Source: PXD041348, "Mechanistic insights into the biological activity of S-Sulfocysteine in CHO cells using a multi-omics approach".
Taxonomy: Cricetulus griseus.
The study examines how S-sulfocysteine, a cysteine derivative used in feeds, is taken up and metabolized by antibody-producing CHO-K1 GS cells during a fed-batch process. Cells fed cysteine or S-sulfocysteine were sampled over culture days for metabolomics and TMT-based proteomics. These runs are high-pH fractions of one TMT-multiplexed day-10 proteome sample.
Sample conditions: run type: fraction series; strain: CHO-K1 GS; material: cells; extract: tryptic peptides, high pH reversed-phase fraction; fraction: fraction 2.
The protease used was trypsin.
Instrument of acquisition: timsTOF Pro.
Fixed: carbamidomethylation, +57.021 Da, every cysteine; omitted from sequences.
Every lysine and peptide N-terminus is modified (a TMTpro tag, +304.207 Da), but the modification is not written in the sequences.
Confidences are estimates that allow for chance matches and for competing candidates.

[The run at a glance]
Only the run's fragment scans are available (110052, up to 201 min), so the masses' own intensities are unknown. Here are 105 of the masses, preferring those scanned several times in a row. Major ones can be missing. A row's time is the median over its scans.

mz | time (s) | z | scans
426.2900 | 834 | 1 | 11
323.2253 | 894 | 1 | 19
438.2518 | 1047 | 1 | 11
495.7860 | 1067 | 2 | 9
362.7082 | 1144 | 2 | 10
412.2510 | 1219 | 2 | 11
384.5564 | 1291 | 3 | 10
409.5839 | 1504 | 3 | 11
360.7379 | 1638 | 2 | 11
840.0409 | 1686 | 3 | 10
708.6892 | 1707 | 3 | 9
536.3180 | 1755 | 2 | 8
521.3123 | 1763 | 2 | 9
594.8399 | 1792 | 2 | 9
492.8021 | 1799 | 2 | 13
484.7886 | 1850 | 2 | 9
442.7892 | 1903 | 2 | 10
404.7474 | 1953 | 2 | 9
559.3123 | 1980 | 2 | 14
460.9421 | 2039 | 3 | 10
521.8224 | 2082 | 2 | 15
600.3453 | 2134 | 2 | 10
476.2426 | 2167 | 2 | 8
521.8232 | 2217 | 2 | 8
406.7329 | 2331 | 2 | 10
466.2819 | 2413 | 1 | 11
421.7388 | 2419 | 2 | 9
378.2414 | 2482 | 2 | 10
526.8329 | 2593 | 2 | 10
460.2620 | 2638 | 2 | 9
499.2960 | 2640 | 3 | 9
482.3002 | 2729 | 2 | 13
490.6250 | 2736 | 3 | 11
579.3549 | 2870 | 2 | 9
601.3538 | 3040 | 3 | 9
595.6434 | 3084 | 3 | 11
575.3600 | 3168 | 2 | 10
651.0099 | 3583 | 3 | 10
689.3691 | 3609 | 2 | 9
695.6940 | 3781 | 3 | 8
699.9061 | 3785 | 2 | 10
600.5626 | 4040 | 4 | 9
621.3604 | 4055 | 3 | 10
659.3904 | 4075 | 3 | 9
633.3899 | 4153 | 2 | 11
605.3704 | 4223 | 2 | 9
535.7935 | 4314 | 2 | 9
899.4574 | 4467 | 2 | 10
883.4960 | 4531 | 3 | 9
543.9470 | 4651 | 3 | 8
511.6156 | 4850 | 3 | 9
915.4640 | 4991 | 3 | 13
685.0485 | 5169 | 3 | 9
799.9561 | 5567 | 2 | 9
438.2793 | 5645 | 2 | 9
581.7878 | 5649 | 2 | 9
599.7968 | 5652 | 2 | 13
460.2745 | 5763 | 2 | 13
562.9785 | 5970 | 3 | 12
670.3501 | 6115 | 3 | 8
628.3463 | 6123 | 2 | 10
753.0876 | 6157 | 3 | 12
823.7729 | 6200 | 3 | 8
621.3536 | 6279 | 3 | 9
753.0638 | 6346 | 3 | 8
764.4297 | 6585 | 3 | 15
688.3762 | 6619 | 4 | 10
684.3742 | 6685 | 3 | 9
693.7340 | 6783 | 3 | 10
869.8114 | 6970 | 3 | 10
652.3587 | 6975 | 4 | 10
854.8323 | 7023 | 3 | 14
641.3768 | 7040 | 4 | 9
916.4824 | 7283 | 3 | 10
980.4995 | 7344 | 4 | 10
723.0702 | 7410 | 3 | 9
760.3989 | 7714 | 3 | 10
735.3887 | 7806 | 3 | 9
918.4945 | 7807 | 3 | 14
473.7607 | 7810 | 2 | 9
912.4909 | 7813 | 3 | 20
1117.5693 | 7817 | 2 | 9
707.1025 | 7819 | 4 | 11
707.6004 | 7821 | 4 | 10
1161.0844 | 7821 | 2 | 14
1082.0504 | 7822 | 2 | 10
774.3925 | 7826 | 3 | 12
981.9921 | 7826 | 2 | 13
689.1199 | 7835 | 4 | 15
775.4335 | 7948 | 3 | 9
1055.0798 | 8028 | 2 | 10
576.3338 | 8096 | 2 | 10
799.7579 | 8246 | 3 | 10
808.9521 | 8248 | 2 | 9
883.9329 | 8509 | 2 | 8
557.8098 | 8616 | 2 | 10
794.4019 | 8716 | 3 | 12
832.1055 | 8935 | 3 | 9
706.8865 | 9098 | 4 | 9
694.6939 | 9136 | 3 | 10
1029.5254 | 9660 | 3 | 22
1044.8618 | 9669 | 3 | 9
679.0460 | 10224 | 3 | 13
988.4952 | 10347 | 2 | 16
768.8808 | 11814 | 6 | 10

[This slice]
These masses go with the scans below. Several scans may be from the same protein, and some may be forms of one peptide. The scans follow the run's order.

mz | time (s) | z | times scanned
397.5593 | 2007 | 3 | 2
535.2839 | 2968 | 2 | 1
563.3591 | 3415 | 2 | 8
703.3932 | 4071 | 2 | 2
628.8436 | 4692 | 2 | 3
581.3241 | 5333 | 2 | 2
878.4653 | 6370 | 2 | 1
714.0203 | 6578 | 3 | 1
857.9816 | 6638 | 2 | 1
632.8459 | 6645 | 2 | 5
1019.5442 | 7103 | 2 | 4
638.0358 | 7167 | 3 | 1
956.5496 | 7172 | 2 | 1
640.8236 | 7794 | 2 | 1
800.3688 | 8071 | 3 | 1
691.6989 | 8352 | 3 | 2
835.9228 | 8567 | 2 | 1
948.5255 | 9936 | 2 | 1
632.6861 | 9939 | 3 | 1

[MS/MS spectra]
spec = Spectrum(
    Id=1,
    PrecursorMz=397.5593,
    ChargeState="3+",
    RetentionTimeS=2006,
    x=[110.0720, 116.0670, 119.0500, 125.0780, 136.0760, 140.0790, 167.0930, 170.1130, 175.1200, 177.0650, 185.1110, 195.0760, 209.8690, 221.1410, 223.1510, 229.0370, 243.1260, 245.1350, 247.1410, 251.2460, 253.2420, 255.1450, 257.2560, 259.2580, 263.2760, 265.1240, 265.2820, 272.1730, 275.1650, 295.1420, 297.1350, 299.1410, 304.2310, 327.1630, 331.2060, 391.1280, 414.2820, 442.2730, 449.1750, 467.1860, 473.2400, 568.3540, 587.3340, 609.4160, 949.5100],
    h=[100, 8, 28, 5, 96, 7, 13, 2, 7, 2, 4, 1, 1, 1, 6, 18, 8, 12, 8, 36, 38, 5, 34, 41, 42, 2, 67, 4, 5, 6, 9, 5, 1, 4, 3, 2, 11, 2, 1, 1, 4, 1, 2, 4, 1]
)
Candidate: HYISNPR, 0.90
Marked peaks: imm H (110.07), imm Y (136.08), y1+ (175.12), y2-NH3+ (255.15), y2+ (272.17), a1+ (414.28), b1+ (442.27), y4+ (473.24), b2-H2O+ (587.33)

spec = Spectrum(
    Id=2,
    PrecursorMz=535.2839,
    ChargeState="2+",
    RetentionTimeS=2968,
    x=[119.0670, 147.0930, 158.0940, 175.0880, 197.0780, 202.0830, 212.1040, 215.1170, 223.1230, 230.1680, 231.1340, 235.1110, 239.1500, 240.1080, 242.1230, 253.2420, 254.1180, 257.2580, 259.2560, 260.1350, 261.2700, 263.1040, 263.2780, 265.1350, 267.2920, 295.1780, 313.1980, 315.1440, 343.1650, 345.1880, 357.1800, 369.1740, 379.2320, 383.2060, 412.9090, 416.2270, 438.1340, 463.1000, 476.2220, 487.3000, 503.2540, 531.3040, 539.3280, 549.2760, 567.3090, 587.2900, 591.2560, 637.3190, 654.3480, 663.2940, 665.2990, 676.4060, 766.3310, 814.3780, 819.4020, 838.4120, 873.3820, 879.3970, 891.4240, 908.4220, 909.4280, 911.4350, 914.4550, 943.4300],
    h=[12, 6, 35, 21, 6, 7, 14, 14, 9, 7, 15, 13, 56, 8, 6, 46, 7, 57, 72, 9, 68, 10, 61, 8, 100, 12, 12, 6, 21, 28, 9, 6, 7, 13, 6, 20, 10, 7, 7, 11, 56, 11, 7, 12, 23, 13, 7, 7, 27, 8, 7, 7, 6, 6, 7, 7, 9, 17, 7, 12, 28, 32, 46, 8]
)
Candidate: FDSPSGR, 0.85
Marked peaks: y1-NH3+ (158.09), y2-NH3+ (215.12), y4+ (416.23), y5+ (503.25), b2+ (567.31), b3+ (654.35), b5+ (838.41)

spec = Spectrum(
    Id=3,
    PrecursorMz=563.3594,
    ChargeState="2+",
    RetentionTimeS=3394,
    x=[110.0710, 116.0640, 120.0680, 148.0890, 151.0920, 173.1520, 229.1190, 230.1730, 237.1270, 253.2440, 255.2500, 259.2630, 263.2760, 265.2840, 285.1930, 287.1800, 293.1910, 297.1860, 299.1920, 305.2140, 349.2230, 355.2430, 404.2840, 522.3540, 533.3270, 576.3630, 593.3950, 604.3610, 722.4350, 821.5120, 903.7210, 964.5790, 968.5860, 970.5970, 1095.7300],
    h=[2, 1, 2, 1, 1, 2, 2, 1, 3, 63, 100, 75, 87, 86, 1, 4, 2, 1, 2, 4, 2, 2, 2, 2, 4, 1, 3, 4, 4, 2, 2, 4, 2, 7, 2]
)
Candidate: unassigned

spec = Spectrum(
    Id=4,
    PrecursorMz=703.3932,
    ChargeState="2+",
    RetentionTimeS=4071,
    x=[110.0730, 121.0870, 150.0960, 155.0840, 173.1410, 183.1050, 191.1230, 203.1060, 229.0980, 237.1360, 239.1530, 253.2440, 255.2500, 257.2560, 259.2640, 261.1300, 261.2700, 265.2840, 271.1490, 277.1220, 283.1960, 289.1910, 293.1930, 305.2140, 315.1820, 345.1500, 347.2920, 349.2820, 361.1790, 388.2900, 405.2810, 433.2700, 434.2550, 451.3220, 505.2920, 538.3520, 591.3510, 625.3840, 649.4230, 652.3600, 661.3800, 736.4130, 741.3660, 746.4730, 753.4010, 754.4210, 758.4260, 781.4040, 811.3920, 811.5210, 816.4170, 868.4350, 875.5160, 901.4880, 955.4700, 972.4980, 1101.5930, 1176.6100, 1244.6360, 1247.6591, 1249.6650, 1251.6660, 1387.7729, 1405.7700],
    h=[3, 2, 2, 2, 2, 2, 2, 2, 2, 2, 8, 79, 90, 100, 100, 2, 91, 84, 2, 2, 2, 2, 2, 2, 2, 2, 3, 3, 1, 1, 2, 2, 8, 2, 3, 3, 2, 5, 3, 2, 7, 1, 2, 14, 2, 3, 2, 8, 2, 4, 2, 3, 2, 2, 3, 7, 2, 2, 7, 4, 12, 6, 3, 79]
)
Candidate: EAFESSK, 0.90
Marked peaks: whole tag (305.21), b1+ (434.26), y1+ (451.32), b2+ (505.29), y2+ (538.35), y3+ (625.38), b3+ (652.36), y4-H2O+ (736.41), y4+ (754.42), b4+ (781.40), b5+ (868.44), y5+ (901.49), b6+ (955.47), precursor+ (1405.77)
Apparently also in the isolation window: QVEPPTK (2+), giving y3+ (649.42), b3+ (661.38), y4+ (746.47), y5+ (875.52)

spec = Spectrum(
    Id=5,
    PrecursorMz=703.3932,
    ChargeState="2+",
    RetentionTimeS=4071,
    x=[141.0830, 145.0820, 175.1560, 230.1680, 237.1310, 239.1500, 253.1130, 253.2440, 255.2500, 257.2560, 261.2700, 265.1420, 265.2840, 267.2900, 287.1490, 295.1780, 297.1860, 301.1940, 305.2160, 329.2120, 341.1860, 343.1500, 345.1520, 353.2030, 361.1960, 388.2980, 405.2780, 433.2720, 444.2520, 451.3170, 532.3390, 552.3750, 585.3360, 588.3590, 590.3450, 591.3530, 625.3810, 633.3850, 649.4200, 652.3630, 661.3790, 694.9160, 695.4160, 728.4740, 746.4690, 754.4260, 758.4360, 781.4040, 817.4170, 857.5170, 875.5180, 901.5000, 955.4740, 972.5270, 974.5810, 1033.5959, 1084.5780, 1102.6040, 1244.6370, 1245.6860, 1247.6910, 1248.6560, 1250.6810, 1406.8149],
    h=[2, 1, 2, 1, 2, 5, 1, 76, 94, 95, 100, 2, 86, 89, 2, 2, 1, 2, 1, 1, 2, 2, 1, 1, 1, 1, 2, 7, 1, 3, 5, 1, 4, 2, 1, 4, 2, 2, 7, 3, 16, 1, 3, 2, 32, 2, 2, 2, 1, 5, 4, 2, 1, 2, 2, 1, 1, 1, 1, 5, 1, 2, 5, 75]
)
The same precursor as scan 4 and at about the same time. Recurring here: that scan's b3+, b4+, b6+, y1+, y3+, y4+ and y5+.
Candidate: EAFESSK, 0.90
Marked peaks: whole tag (305.22), y1+ (451.32), y3+ (625.38), b3+ (652.36), y4+ (754.43), b4+ (781.40), y5+ (901.50), b6+ (955.47), y6+ (972.53)
Apparently also in the isolation window: QVEPPTK (2+), giving b2+ (532.34), y3+ (649.42), b3+ (661.38), y4+ (746.47), b4+ (758.44), y5+ (875.52), y6+ (974.58)

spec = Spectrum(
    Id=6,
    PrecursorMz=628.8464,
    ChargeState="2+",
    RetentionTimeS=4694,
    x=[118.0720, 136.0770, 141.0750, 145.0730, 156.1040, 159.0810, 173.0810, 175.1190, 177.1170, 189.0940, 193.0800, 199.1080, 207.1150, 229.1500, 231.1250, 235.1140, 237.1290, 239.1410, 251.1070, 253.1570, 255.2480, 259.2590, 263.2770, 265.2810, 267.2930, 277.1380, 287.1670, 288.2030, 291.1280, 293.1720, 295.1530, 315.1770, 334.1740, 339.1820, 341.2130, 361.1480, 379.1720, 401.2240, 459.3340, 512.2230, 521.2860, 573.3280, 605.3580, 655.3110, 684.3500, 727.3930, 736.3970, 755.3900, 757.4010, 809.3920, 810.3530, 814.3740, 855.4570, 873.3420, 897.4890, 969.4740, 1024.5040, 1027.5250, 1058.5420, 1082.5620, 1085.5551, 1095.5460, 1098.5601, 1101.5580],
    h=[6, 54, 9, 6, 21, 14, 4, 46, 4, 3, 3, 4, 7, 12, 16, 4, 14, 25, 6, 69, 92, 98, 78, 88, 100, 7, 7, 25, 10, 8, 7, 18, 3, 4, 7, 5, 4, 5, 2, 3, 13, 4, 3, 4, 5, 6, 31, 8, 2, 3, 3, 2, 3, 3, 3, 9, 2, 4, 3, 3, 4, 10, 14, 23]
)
Candidate: TDYAVDIR, 0.95
Marked peaks: imm Y (136.08), y1+ (175.12), y5++ (287.17), y2+ (288.20), b2+ (521.29), y5+ (573.33), b3+ (684.35), a4+ (727.39), y6+ (736.40), b4+ (755.39), b6+ (969.47), b7+ (1082.56)

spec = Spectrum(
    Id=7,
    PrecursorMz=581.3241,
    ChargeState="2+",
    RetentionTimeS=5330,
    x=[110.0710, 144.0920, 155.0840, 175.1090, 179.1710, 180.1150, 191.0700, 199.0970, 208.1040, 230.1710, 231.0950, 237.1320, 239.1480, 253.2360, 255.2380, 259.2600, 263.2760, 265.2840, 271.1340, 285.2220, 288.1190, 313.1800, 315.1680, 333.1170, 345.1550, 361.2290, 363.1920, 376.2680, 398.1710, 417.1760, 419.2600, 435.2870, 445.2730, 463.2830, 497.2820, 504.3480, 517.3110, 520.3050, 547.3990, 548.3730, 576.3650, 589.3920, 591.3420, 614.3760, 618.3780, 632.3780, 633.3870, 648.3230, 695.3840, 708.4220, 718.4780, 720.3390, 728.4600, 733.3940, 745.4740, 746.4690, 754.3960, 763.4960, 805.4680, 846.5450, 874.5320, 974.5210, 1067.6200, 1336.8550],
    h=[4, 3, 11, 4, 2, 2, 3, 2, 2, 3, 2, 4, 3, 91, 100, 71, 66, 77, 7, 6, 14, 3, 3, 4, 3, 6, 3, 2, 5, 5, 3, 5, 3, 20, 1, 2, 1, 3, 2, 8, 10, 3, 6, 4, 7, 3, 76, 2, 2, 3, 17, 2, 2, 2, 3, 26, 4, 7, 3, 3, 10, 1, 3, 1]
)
Candidate: GTIGLQPGD, 0.99
Marked peaks: y3+ (288.12), y4-H2O+ (398.17), a2+ (435.29), b2-H2O+ (445.27), b2+ (463.28), a3+ (548.37), b3+ (576.37), b4+ (633.39), a5+ (718.48), b5-H2O+ (728.46), b5+ (746.47), b6+ (874.53)

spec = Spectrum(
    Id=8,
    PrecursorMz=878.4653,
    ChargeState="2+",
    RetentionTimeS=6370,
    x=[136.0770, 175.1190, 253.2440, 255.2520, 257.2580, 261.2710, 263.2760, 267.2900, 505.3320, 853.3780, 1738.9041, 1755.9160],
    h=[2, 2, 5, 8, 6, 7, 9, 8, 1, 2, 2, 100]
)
Candidate: SILGIDSAYDQNR, 0.90
Marked peaks: imm Y (136.08), y1+ (175.12), b2+ (505.33), y7+ (853.38), precursor+ (1755.92)

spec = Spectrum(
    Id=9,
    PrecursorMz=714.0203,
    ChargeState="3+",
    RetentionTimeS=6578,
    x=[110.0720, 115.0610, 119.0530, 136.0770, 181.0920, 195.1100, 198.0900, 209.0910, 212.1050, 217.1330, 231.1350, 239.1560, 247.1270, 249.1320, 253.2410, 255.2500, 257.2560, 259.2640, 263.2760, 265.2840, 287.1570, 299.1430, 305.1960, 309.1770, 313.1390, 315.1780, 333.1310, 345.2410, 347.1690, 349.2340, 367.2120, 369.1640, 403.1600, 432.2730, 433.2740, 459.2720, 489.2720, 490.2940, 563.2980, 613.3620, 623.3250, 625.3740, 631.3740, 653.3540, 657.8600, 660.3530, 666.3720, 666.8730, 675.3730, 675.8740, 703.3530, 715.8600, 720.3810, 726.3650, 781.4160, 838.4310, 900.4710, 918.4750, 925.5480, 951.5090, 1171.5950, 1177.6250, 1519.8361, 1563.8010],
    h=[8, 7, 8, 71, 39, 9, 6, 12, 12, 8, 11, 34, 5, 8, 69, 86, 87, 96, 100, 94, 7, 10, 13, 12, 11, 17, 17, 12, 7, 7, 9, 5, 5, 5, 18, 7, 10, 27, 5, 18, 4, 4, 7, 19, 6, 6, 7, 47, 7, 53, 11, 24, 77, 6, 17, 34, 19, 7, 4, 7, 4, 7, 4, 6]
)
Candidate: GQYQGLSQDPNSLSNLD, 0.70
Marked peaks: imm Y (136.08), y2+ (247.13), b2+ (490.29), b3+ (653.35), b4+ (781.42), b5+ (838.43), b6+ (951.51)

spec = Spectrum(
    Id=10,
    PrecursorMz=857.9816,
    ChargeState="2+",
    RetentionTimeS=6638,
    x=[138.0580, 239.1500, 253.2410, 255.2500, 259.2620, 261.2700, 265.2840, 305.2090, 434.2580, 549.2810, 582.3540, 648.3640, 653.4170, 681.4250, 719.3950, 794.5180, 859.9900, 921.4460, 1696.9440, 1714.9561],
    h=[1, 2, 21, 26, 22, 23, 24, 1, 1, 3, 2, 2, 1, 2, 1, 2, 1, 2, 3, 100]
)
Candidate: EDVASDLVMK, 0.90
Marked peaks: b1+ (434.26), b2+ (549.28), y2+ (582.35), b3+ (648.36), y3+ (681.43), b4+ (719.40), y4+ (794.52), b6+ (921.45), precursor+ (1714.96)

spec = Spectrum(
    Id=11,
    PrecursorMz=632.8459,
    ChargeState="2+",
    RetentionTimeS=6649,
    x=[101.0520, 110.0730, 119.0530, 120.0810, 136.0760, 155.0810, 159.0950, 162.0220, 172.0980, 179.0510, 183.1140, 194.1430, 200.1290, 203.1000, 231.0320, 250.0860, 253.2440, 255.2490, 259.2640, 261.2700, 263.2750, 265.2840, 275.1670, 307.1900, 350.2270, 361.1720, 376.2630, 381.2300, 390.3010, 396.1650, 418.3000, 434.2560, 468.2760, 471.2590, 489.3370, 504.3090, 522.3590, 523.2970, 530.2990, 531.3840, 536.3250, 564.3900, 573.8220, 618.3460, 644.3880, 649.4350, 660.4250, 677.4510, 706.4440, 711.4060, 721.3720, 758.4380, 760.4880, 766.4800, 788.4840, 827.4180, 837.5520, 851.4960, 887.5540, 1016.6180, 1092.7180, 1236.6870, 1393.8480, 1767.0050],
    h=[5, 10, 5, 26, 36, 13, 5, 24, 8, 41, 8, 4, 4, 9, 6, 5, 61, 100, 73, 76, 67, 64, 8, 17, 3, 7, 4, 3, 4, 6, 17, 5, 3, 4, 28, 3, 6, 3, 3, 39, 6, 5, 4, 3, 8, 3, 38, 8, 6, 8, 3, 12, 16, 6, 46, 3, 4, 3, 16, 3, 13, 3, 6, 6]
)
Candidate: LLEQVQAC, 0.99
Marked peaks: y1+ (179.05), y2+ (250.09), a1+ (390.30), b1+ (418.30), b2+ (531.38), b3+ (660.43), a4+ (760.49), b4+ (788.48), b5+ (887.55)

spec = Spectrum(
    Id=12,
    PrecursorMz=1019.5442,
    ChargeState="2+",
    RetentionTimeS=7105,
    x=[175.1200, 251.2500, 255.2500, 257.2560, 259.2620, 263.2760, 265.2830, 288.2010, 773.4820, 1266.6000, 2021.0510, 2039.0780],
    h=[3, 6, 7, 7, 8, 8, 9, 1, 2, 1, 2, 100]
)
Candidate: LNIQPSETDYAVDIR, 0.60
Marked peaks: y1+ (175.12), y2+ (288.20), b4+ (773.48)

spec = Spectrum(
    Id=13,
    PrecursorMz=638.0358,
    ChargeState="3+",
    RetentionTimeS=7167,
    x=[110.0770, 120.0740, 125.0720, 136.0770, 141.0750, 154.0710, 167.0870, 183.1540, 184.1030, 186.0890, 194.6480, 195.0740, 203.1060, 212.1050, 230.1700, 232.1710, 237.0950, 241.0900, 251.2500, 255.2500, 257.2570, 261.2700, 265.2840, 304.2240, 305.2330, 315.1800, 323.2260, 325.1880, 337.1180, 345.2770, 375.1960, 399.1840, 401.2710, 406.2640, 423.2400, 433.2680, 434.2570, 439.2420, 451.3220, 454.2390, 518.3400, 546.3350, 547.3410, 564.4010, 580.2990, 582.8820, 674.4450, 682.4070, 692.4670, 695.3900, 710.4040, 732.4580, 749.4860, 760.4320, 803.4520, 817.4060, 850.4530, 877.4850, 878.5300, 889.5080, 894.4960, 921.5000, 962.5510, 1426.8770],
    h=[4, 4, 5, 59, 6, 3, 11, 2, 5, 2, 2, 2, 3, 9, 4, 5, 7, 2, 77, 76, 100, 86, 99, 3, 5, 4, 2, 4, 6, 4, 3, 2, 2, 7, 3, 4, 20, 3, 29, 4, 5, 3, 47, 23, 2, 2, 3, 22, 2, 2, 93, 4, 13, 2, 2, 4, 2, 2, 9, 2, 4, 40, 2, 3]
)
Candidate: ELYPNLEGQLK, 0.99
Marked peaks: imm Y (136.08), int PNL (325.19), a1+ (406.26), b1+ (434.26), y1+ (451.32), b2+ (547.34), y2+ (564.40), a3+ (682.41), y3+ (692.47), b3+ (710.40), y4-NH3+ (732.46), y4+ (749.49), y5+ (878.53), b5+ (921.50)

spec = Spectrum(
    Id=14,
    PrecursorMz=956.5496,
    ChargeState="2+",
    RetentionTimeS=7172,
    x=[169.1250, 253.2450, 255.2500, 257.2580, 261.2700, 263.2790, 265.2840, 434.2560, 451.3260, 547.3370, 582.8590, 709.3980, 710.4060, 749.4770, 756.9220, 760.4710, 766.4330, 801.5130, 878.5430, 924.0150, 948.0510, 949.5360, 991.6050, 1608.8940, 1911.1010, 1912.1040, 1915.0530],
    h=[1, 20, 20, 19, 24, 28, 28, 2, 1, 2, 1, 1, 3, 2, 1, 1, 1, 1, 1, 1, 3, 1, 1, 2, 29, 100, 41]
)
Same neutral mass as scan 13, in a different charge state and at about the same time. The peaks in common include scan 13's b1+, b2+, b3+, y1+, y4+ and y5+.
Candidate: ELYPNLEGQLK, 0.90
Marked peaks: b1+ (434.26), y1+ (451.33), b2+ (547.34), b3+ (710.41), y4+ (749.48), y5+ (878.54), precursor-NH3++ (948.05), y6+ (991.61), precursor+ (1912.10)

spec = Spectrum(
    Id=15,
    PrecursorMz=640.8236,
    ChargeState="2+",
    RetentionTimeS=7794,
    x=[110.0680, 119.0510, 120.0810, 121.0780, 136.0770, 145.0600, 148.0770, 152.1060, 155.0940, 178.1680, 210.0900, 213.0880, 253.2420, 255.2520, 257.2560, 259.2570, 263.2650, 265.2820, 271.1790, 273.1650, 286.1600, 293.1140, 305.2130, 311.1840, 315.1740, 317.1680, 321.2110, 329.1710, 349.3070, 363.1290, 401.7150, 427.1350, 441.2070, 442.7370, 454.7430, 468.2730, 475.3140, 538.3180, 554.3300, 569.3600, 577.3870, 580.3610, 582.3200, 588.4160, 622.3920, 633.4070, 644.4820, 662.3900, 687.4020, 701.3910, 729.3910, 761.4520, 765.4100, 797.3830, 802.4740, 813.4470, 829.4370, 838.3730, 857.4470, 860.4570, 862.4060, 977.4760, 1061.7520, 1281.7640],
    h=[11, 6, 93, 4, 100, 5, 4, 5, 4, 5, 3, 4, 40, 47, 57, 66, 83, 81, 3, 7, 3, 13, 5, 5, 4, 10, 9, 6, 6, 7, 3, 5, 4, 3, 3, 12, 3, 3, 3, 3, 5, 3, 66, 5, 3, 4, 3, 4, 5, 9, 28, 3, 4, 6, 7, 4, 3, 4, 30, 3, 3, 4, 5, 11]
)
Candidate: YNFQYEL, 0.80
Marked peaks: imm F (120.08), imm Y (136.08), whole tag (305.21), b1+ (468.27), a2+ (554.33), b2+ (582.32), a3+ (701.39), b3+ (729.39), b4+ (857.45)

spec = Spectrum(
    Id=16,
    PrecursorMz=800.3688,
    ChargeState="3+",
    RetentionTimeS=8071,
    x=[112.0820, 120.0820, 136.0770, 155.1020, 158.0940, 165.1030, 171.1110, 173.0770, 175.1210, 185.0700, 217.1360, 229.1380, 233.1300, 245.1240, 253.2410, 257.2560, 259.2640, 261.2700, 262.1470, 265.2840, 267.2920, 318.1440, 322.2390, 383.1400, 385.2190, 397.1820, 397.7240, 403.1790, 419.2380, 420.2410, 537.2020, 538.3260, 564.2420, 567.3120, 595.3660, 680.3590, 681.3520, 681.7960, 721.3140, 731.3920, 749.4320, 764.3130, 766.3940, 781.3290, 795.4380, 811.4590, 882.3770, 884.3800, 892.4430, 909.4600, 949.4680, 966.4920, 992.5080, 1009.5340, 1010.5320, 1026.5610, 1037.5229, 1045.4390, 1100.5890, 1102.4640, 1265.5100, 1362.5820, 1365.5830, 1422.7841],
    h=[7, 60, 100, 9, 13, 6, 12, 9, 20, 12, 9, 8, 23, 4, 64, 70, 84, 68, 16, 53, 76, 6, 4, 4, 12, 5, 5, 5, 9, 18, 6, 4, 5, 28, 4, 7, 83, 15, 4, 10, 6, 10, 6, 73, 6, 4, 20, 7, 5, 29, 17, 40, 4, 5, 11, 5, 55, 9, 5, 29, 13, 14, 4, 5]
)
Candidate: DFNLDGAPYGYTPFCDSR, 0.99
Marked peaks: imm F (120.08), imm Y (136.08), y1-NH3+ (158.09), y1+ (175.12), y2-NH3+ (245.12), y2+ (262.15), int PYG (318.14), b1+ (420.24), y4+ (537.20), b2+ (567.31), b3+ (681.35), y11++ (681.80), y6-NH3+ (764.31), y6+ (781.33), y7+ (882.38), b5-NH3+ (892.44), b5+ (909.46), b6-NH3+ (949.47), b6+ (966.49), b7+ (1037.52), y8+ (1045.44), y9+ (1102.46), y10+ (1265.51), y11+ (1362.58)

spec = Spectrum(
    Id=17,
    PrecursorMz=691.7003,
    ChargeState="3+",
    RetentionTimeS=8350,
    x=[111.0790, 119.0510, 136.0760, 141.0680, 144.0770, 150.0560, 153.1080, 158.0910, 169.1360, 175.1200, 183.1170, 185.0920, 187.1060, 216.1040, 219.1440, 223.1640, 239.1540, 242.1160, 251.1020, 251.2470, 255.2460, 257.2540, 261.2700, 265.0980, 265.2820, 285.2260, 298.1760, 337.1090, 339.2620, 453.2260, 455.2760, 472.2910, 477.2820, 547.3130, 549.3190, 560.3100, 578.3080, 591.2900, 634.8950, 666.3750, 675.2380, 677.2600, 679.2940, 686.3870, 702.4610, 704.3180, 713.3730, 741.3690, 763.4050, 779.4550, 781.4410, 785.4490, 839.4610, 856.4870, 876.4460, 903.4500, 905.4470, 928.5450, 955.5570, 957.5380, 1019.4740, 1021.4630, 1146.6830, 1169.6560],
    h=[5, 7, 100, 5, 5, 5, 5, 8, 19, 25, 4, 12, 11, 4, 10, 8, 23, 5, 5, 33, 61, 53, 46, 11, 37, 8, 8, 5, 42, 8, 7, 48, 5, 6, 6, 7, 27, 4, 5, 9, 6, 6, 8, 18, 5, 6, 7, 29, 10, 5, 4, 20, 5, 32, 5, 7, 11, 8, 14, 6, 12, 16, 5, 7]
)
Candidate: GDTYYDVVAVVDPVTR, 0.99
Marked peaks: imm Y (136.08), y1-NH3+ (158.09), y1+ (175.12), int PVT (298.18), y4+ (472.29), b3-H2O+ (560.31), b3+ (578.31), y6+ (686.39), b4+ (741.37), y7+ (785.45), y8-NH3+ (839.46), y8+ (856.49), y9+ (955.56), b6+ (1019.47), y11+ (1169.66)

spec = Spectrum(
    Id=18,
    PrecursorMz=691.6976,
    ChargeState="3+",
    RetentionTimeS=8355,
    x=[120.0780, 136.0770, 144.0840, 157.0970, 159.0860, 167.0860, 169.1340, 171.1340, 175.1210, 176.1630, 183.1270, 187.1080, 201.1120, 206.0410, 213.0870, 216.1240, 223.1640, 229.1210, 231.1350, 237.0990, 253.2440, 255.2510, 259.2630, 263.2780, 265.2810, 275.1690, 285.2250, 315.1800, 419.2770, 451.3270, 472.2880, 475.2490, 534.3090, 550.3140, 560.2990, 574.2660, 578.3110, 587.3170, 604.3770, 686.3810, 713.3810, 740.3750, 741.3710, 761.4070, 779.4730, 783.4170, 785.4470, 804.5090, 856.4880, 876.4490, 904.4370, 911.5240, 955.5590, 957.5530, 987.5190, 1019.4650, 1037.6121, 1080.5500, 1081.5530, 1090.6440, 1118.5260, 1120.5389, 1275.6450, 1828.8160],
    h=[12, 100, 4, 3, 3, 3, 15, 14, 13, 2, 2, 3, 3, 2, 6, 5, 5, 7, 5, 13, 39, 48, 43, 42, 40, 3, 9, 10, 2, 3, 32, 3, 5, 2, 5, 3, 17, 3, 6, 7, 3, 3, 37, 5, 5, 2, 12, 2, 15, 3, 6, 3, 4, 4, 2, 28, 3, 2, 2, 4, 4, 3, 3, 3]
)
The same precursor as scan 17 and at about the same time. Recurring here: that scan's b4+, b6+, y1+, y4+, y6+, y7+, y8+ and y9+.
Candidate: GDTYYDVVAVVDPVTR, 0.99
Marked peaks: imm Y (136.08), y1+ (175.12), int DP (213.09), y4+ (472.29), a3+ (550.31), b3-H2O+ (560.30), b3+ (578.31), y5+ (587.32), y6+ (686.38), a4+ (713.38), b4+ (741.37), y7+ (785.45), y8+ (856.49), b5+ (904.44), y9+ (955.56), b6+ (1019.47), y10-NH3+ (1037.61), b7+ (1118.53)

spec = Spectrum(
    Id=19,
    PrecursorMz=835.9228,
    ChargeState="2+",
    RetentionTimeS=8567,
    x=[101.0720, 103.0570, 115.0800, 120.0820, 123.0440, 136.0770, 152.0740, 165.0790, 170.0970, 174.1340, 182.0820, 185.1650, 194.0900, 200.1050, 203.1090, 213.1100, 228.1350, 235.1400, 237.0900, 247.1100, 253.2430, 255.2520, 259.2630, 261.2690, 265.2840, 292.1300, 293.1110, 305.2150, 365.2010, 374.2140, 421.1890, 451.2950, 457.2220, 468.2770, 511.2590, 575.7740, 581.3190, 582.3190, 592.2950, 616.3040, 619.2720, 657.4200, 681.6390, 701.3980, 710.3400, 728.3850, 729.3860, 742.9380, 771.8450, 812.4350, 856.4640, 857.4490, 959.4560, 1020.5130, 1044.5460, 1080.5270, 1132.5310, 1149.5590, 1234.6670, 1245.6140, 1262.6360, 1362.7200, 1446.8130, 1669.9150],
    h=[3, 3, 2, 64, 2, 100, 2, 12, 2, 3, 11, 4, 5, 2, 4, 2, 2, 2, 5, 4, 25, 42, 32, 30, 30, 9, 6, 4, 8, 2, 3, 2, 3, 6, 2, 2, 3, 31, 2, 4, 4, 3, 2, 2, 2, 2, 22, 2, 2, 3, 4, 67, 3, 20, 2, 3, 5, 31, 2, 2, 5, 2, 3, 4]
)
Candidate: YNFQYELVQY, 0.99
Marked peaks: imm Q (101.07), imm F (120.08), imm Y (136.08), y1+ (182.08), int VQ (228.14), y2-H2O+ (292.13), y2-NH3+ (293.11), whole tag (305.22), b1+ (468.28), b2+ (582.32), a3+ (701.40), b3+ (729.39), b4+ (857.45), b5+ (1020.51), b6-NH3+ (1132.53), b6+ (1149.56), b7-NH3+ (1245.61), b7+ (1262.64)

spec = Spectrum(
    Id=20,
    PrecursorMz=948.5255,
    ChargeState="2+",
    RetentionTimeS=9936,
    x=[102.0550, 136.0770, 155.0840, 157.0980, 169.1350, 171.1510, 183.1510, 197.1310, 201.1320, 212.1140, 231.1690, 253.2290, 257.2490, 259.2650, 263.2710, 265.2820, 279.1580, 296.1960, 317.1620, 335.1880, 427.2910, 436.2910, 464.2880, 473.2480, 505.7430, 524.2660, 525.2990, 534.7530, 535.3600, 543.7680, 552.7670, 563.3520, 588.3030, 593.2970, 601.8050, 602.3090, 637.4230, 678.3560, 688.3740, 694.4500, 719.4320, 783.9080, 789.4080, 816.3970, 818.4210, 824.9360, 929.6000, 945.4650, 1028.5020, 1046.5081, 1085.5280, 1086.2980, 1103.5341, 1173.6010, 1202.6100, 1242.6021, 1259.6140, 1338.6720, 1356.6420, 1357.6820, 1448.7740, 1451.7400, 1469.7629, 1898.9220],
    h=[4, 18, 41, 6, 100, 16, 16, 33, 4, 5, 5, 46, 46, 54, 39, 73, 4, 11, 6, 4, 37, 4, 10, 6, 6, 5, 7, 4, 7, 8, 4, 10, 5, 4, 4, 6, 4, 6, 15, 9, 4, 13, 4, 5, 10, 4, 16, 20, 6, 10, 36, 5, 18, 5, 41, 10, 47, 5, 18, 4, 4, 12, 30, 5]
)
Candidate: GYYEQTGVGPLPVVL, 0.99
Marked peaks: imm E (102.06), imm Y (136.08), y2+ (231.17), int PVV (296.20), y4+ (427.29), b2+ (525.30), y6+ (637.42), b3+ (688.37), y7+ (694.45), b5+ (945.47), b6-H2O+ (1028.50), b6+ (1046.51), b7-H2O+ (1085.53), b7+ (1103.53), b8+ (1202.61), b9-NH3+ (1242.60), b9+ (1259.61), b10-H2O+ (1338.67), b11-H2O+ (1451.74), b11+ (1469.76)

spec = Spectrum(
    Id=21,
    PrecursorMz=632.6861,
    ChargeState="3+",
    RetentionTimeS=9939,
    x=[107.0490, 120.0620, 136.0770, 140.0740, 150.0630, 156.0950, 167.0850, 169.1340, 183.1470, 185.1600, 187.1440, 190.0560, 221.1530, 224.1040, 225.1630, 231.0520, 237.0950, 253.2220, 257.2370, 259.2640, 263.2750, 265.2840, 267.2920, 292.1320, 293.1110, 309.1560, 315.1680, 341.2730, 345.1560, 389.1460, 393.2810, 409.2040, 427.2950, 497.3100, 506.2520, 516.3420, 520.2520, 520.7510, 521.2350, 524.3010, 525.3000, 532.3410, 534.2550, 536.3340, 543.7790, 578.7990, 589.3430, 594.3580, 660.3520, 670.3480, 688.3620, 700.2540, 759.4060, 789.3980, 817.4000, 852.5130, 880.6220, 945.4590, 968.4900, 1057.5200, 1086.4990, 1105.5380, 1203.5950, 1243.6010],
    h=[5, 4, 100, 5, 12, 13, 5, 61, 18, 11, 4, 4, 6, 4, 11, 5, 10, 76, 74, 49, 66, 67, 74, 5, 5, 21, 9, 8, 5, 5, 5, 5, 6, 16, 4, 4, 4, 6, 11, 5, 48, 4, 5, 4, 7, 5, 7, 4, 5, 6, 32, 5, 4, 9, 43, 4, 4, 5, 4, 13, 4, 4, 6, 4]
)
Same neutral mass as scan 20, in a different charge state and at about the same time. The peaks in common include that scan's b2+, b3+, b5+ and y4+.
Candidate: GYYEQTGVGPLPVVL, 0.60
Marked peaks: imm Y (136.08), int TGVG (315.17), y4+ (427.30), a2+ (497.31), b2+ (525.30), b3-H2O+ (670.35), b3+ (688.36), b4+ (817.40), b5+ (945.46), b7-NH3+ (1086.50)

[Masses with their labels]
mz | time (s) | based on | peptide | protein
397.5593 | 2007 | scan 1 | HYISNPR | Uggt1
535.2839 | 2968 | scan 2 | FDSPSGR | Uggt1
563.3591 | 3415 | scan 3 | unlabelled | -
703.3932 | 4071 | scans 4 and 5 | EAFESSK | Uggt1
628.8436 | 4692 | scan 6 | TDYAVDIR | Uggt1
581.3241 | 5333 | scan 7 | GTIGLQPGD | Uggt1
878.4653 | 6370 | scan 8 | SILGIDSAYDQNR | Uggt1
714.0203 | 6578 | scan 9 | GQYQGLSQDPNSLSNLD (uncertain) | Uggt1, if the peptide is right
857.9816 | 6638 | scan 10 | EDVASDLVMK | Uggt1
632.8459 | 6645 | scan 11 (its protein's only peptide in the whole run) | LLEQVQAC | Estradiol 17-beta-dehydrogenase 8 (G3HQR9) (rests on one peptide)
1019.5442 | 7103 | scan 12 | LNIQPSETDYAVDIR (uncertain) | Uggt1, if the peptide is right
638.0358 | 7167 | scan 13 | ELYPNLEGQLK | Uggt1
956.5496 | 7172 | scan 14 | ELYPNLEGQLK | Uggt1
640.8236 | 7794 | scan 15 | YNFQYEL (uncertain) | Uggt1, if the peptide is right
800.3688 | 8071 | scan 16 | DFNLDGAPYGYTPFCDSR | Uggt1
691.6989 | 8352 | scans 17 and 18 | GDTYYDVVAVVDPVTR | Uggt1
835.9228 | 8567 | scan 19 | YNFQYELVQY | Uggt1
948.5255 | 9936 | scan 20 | GYYEQTGVGPLPVVL | Uggt1
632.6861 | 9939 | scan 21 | GYYEQTGVGPLPVVL (uncertain) | Uggt1, if the peptide is right

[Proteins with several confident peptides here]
- Scans 1, 2, 4, 5, 6, 7, 8, 10, 13, 14, 16, 17, 18, 19 and 20: 12 peptides of UDP-glucose:glycoprotein glucosyltransferase 1 (Uggt1, A0A9J7EYJ7). These scans cover residues 239-245, 302-312, 392-400, 457-464, 614-626, 631-645, 779-785, 873-879, 950-959, 993-1008, 1320-1329 and 1382-1399 of its 1555 residues. Scans 9, 12, 15 and 21 may belong here too.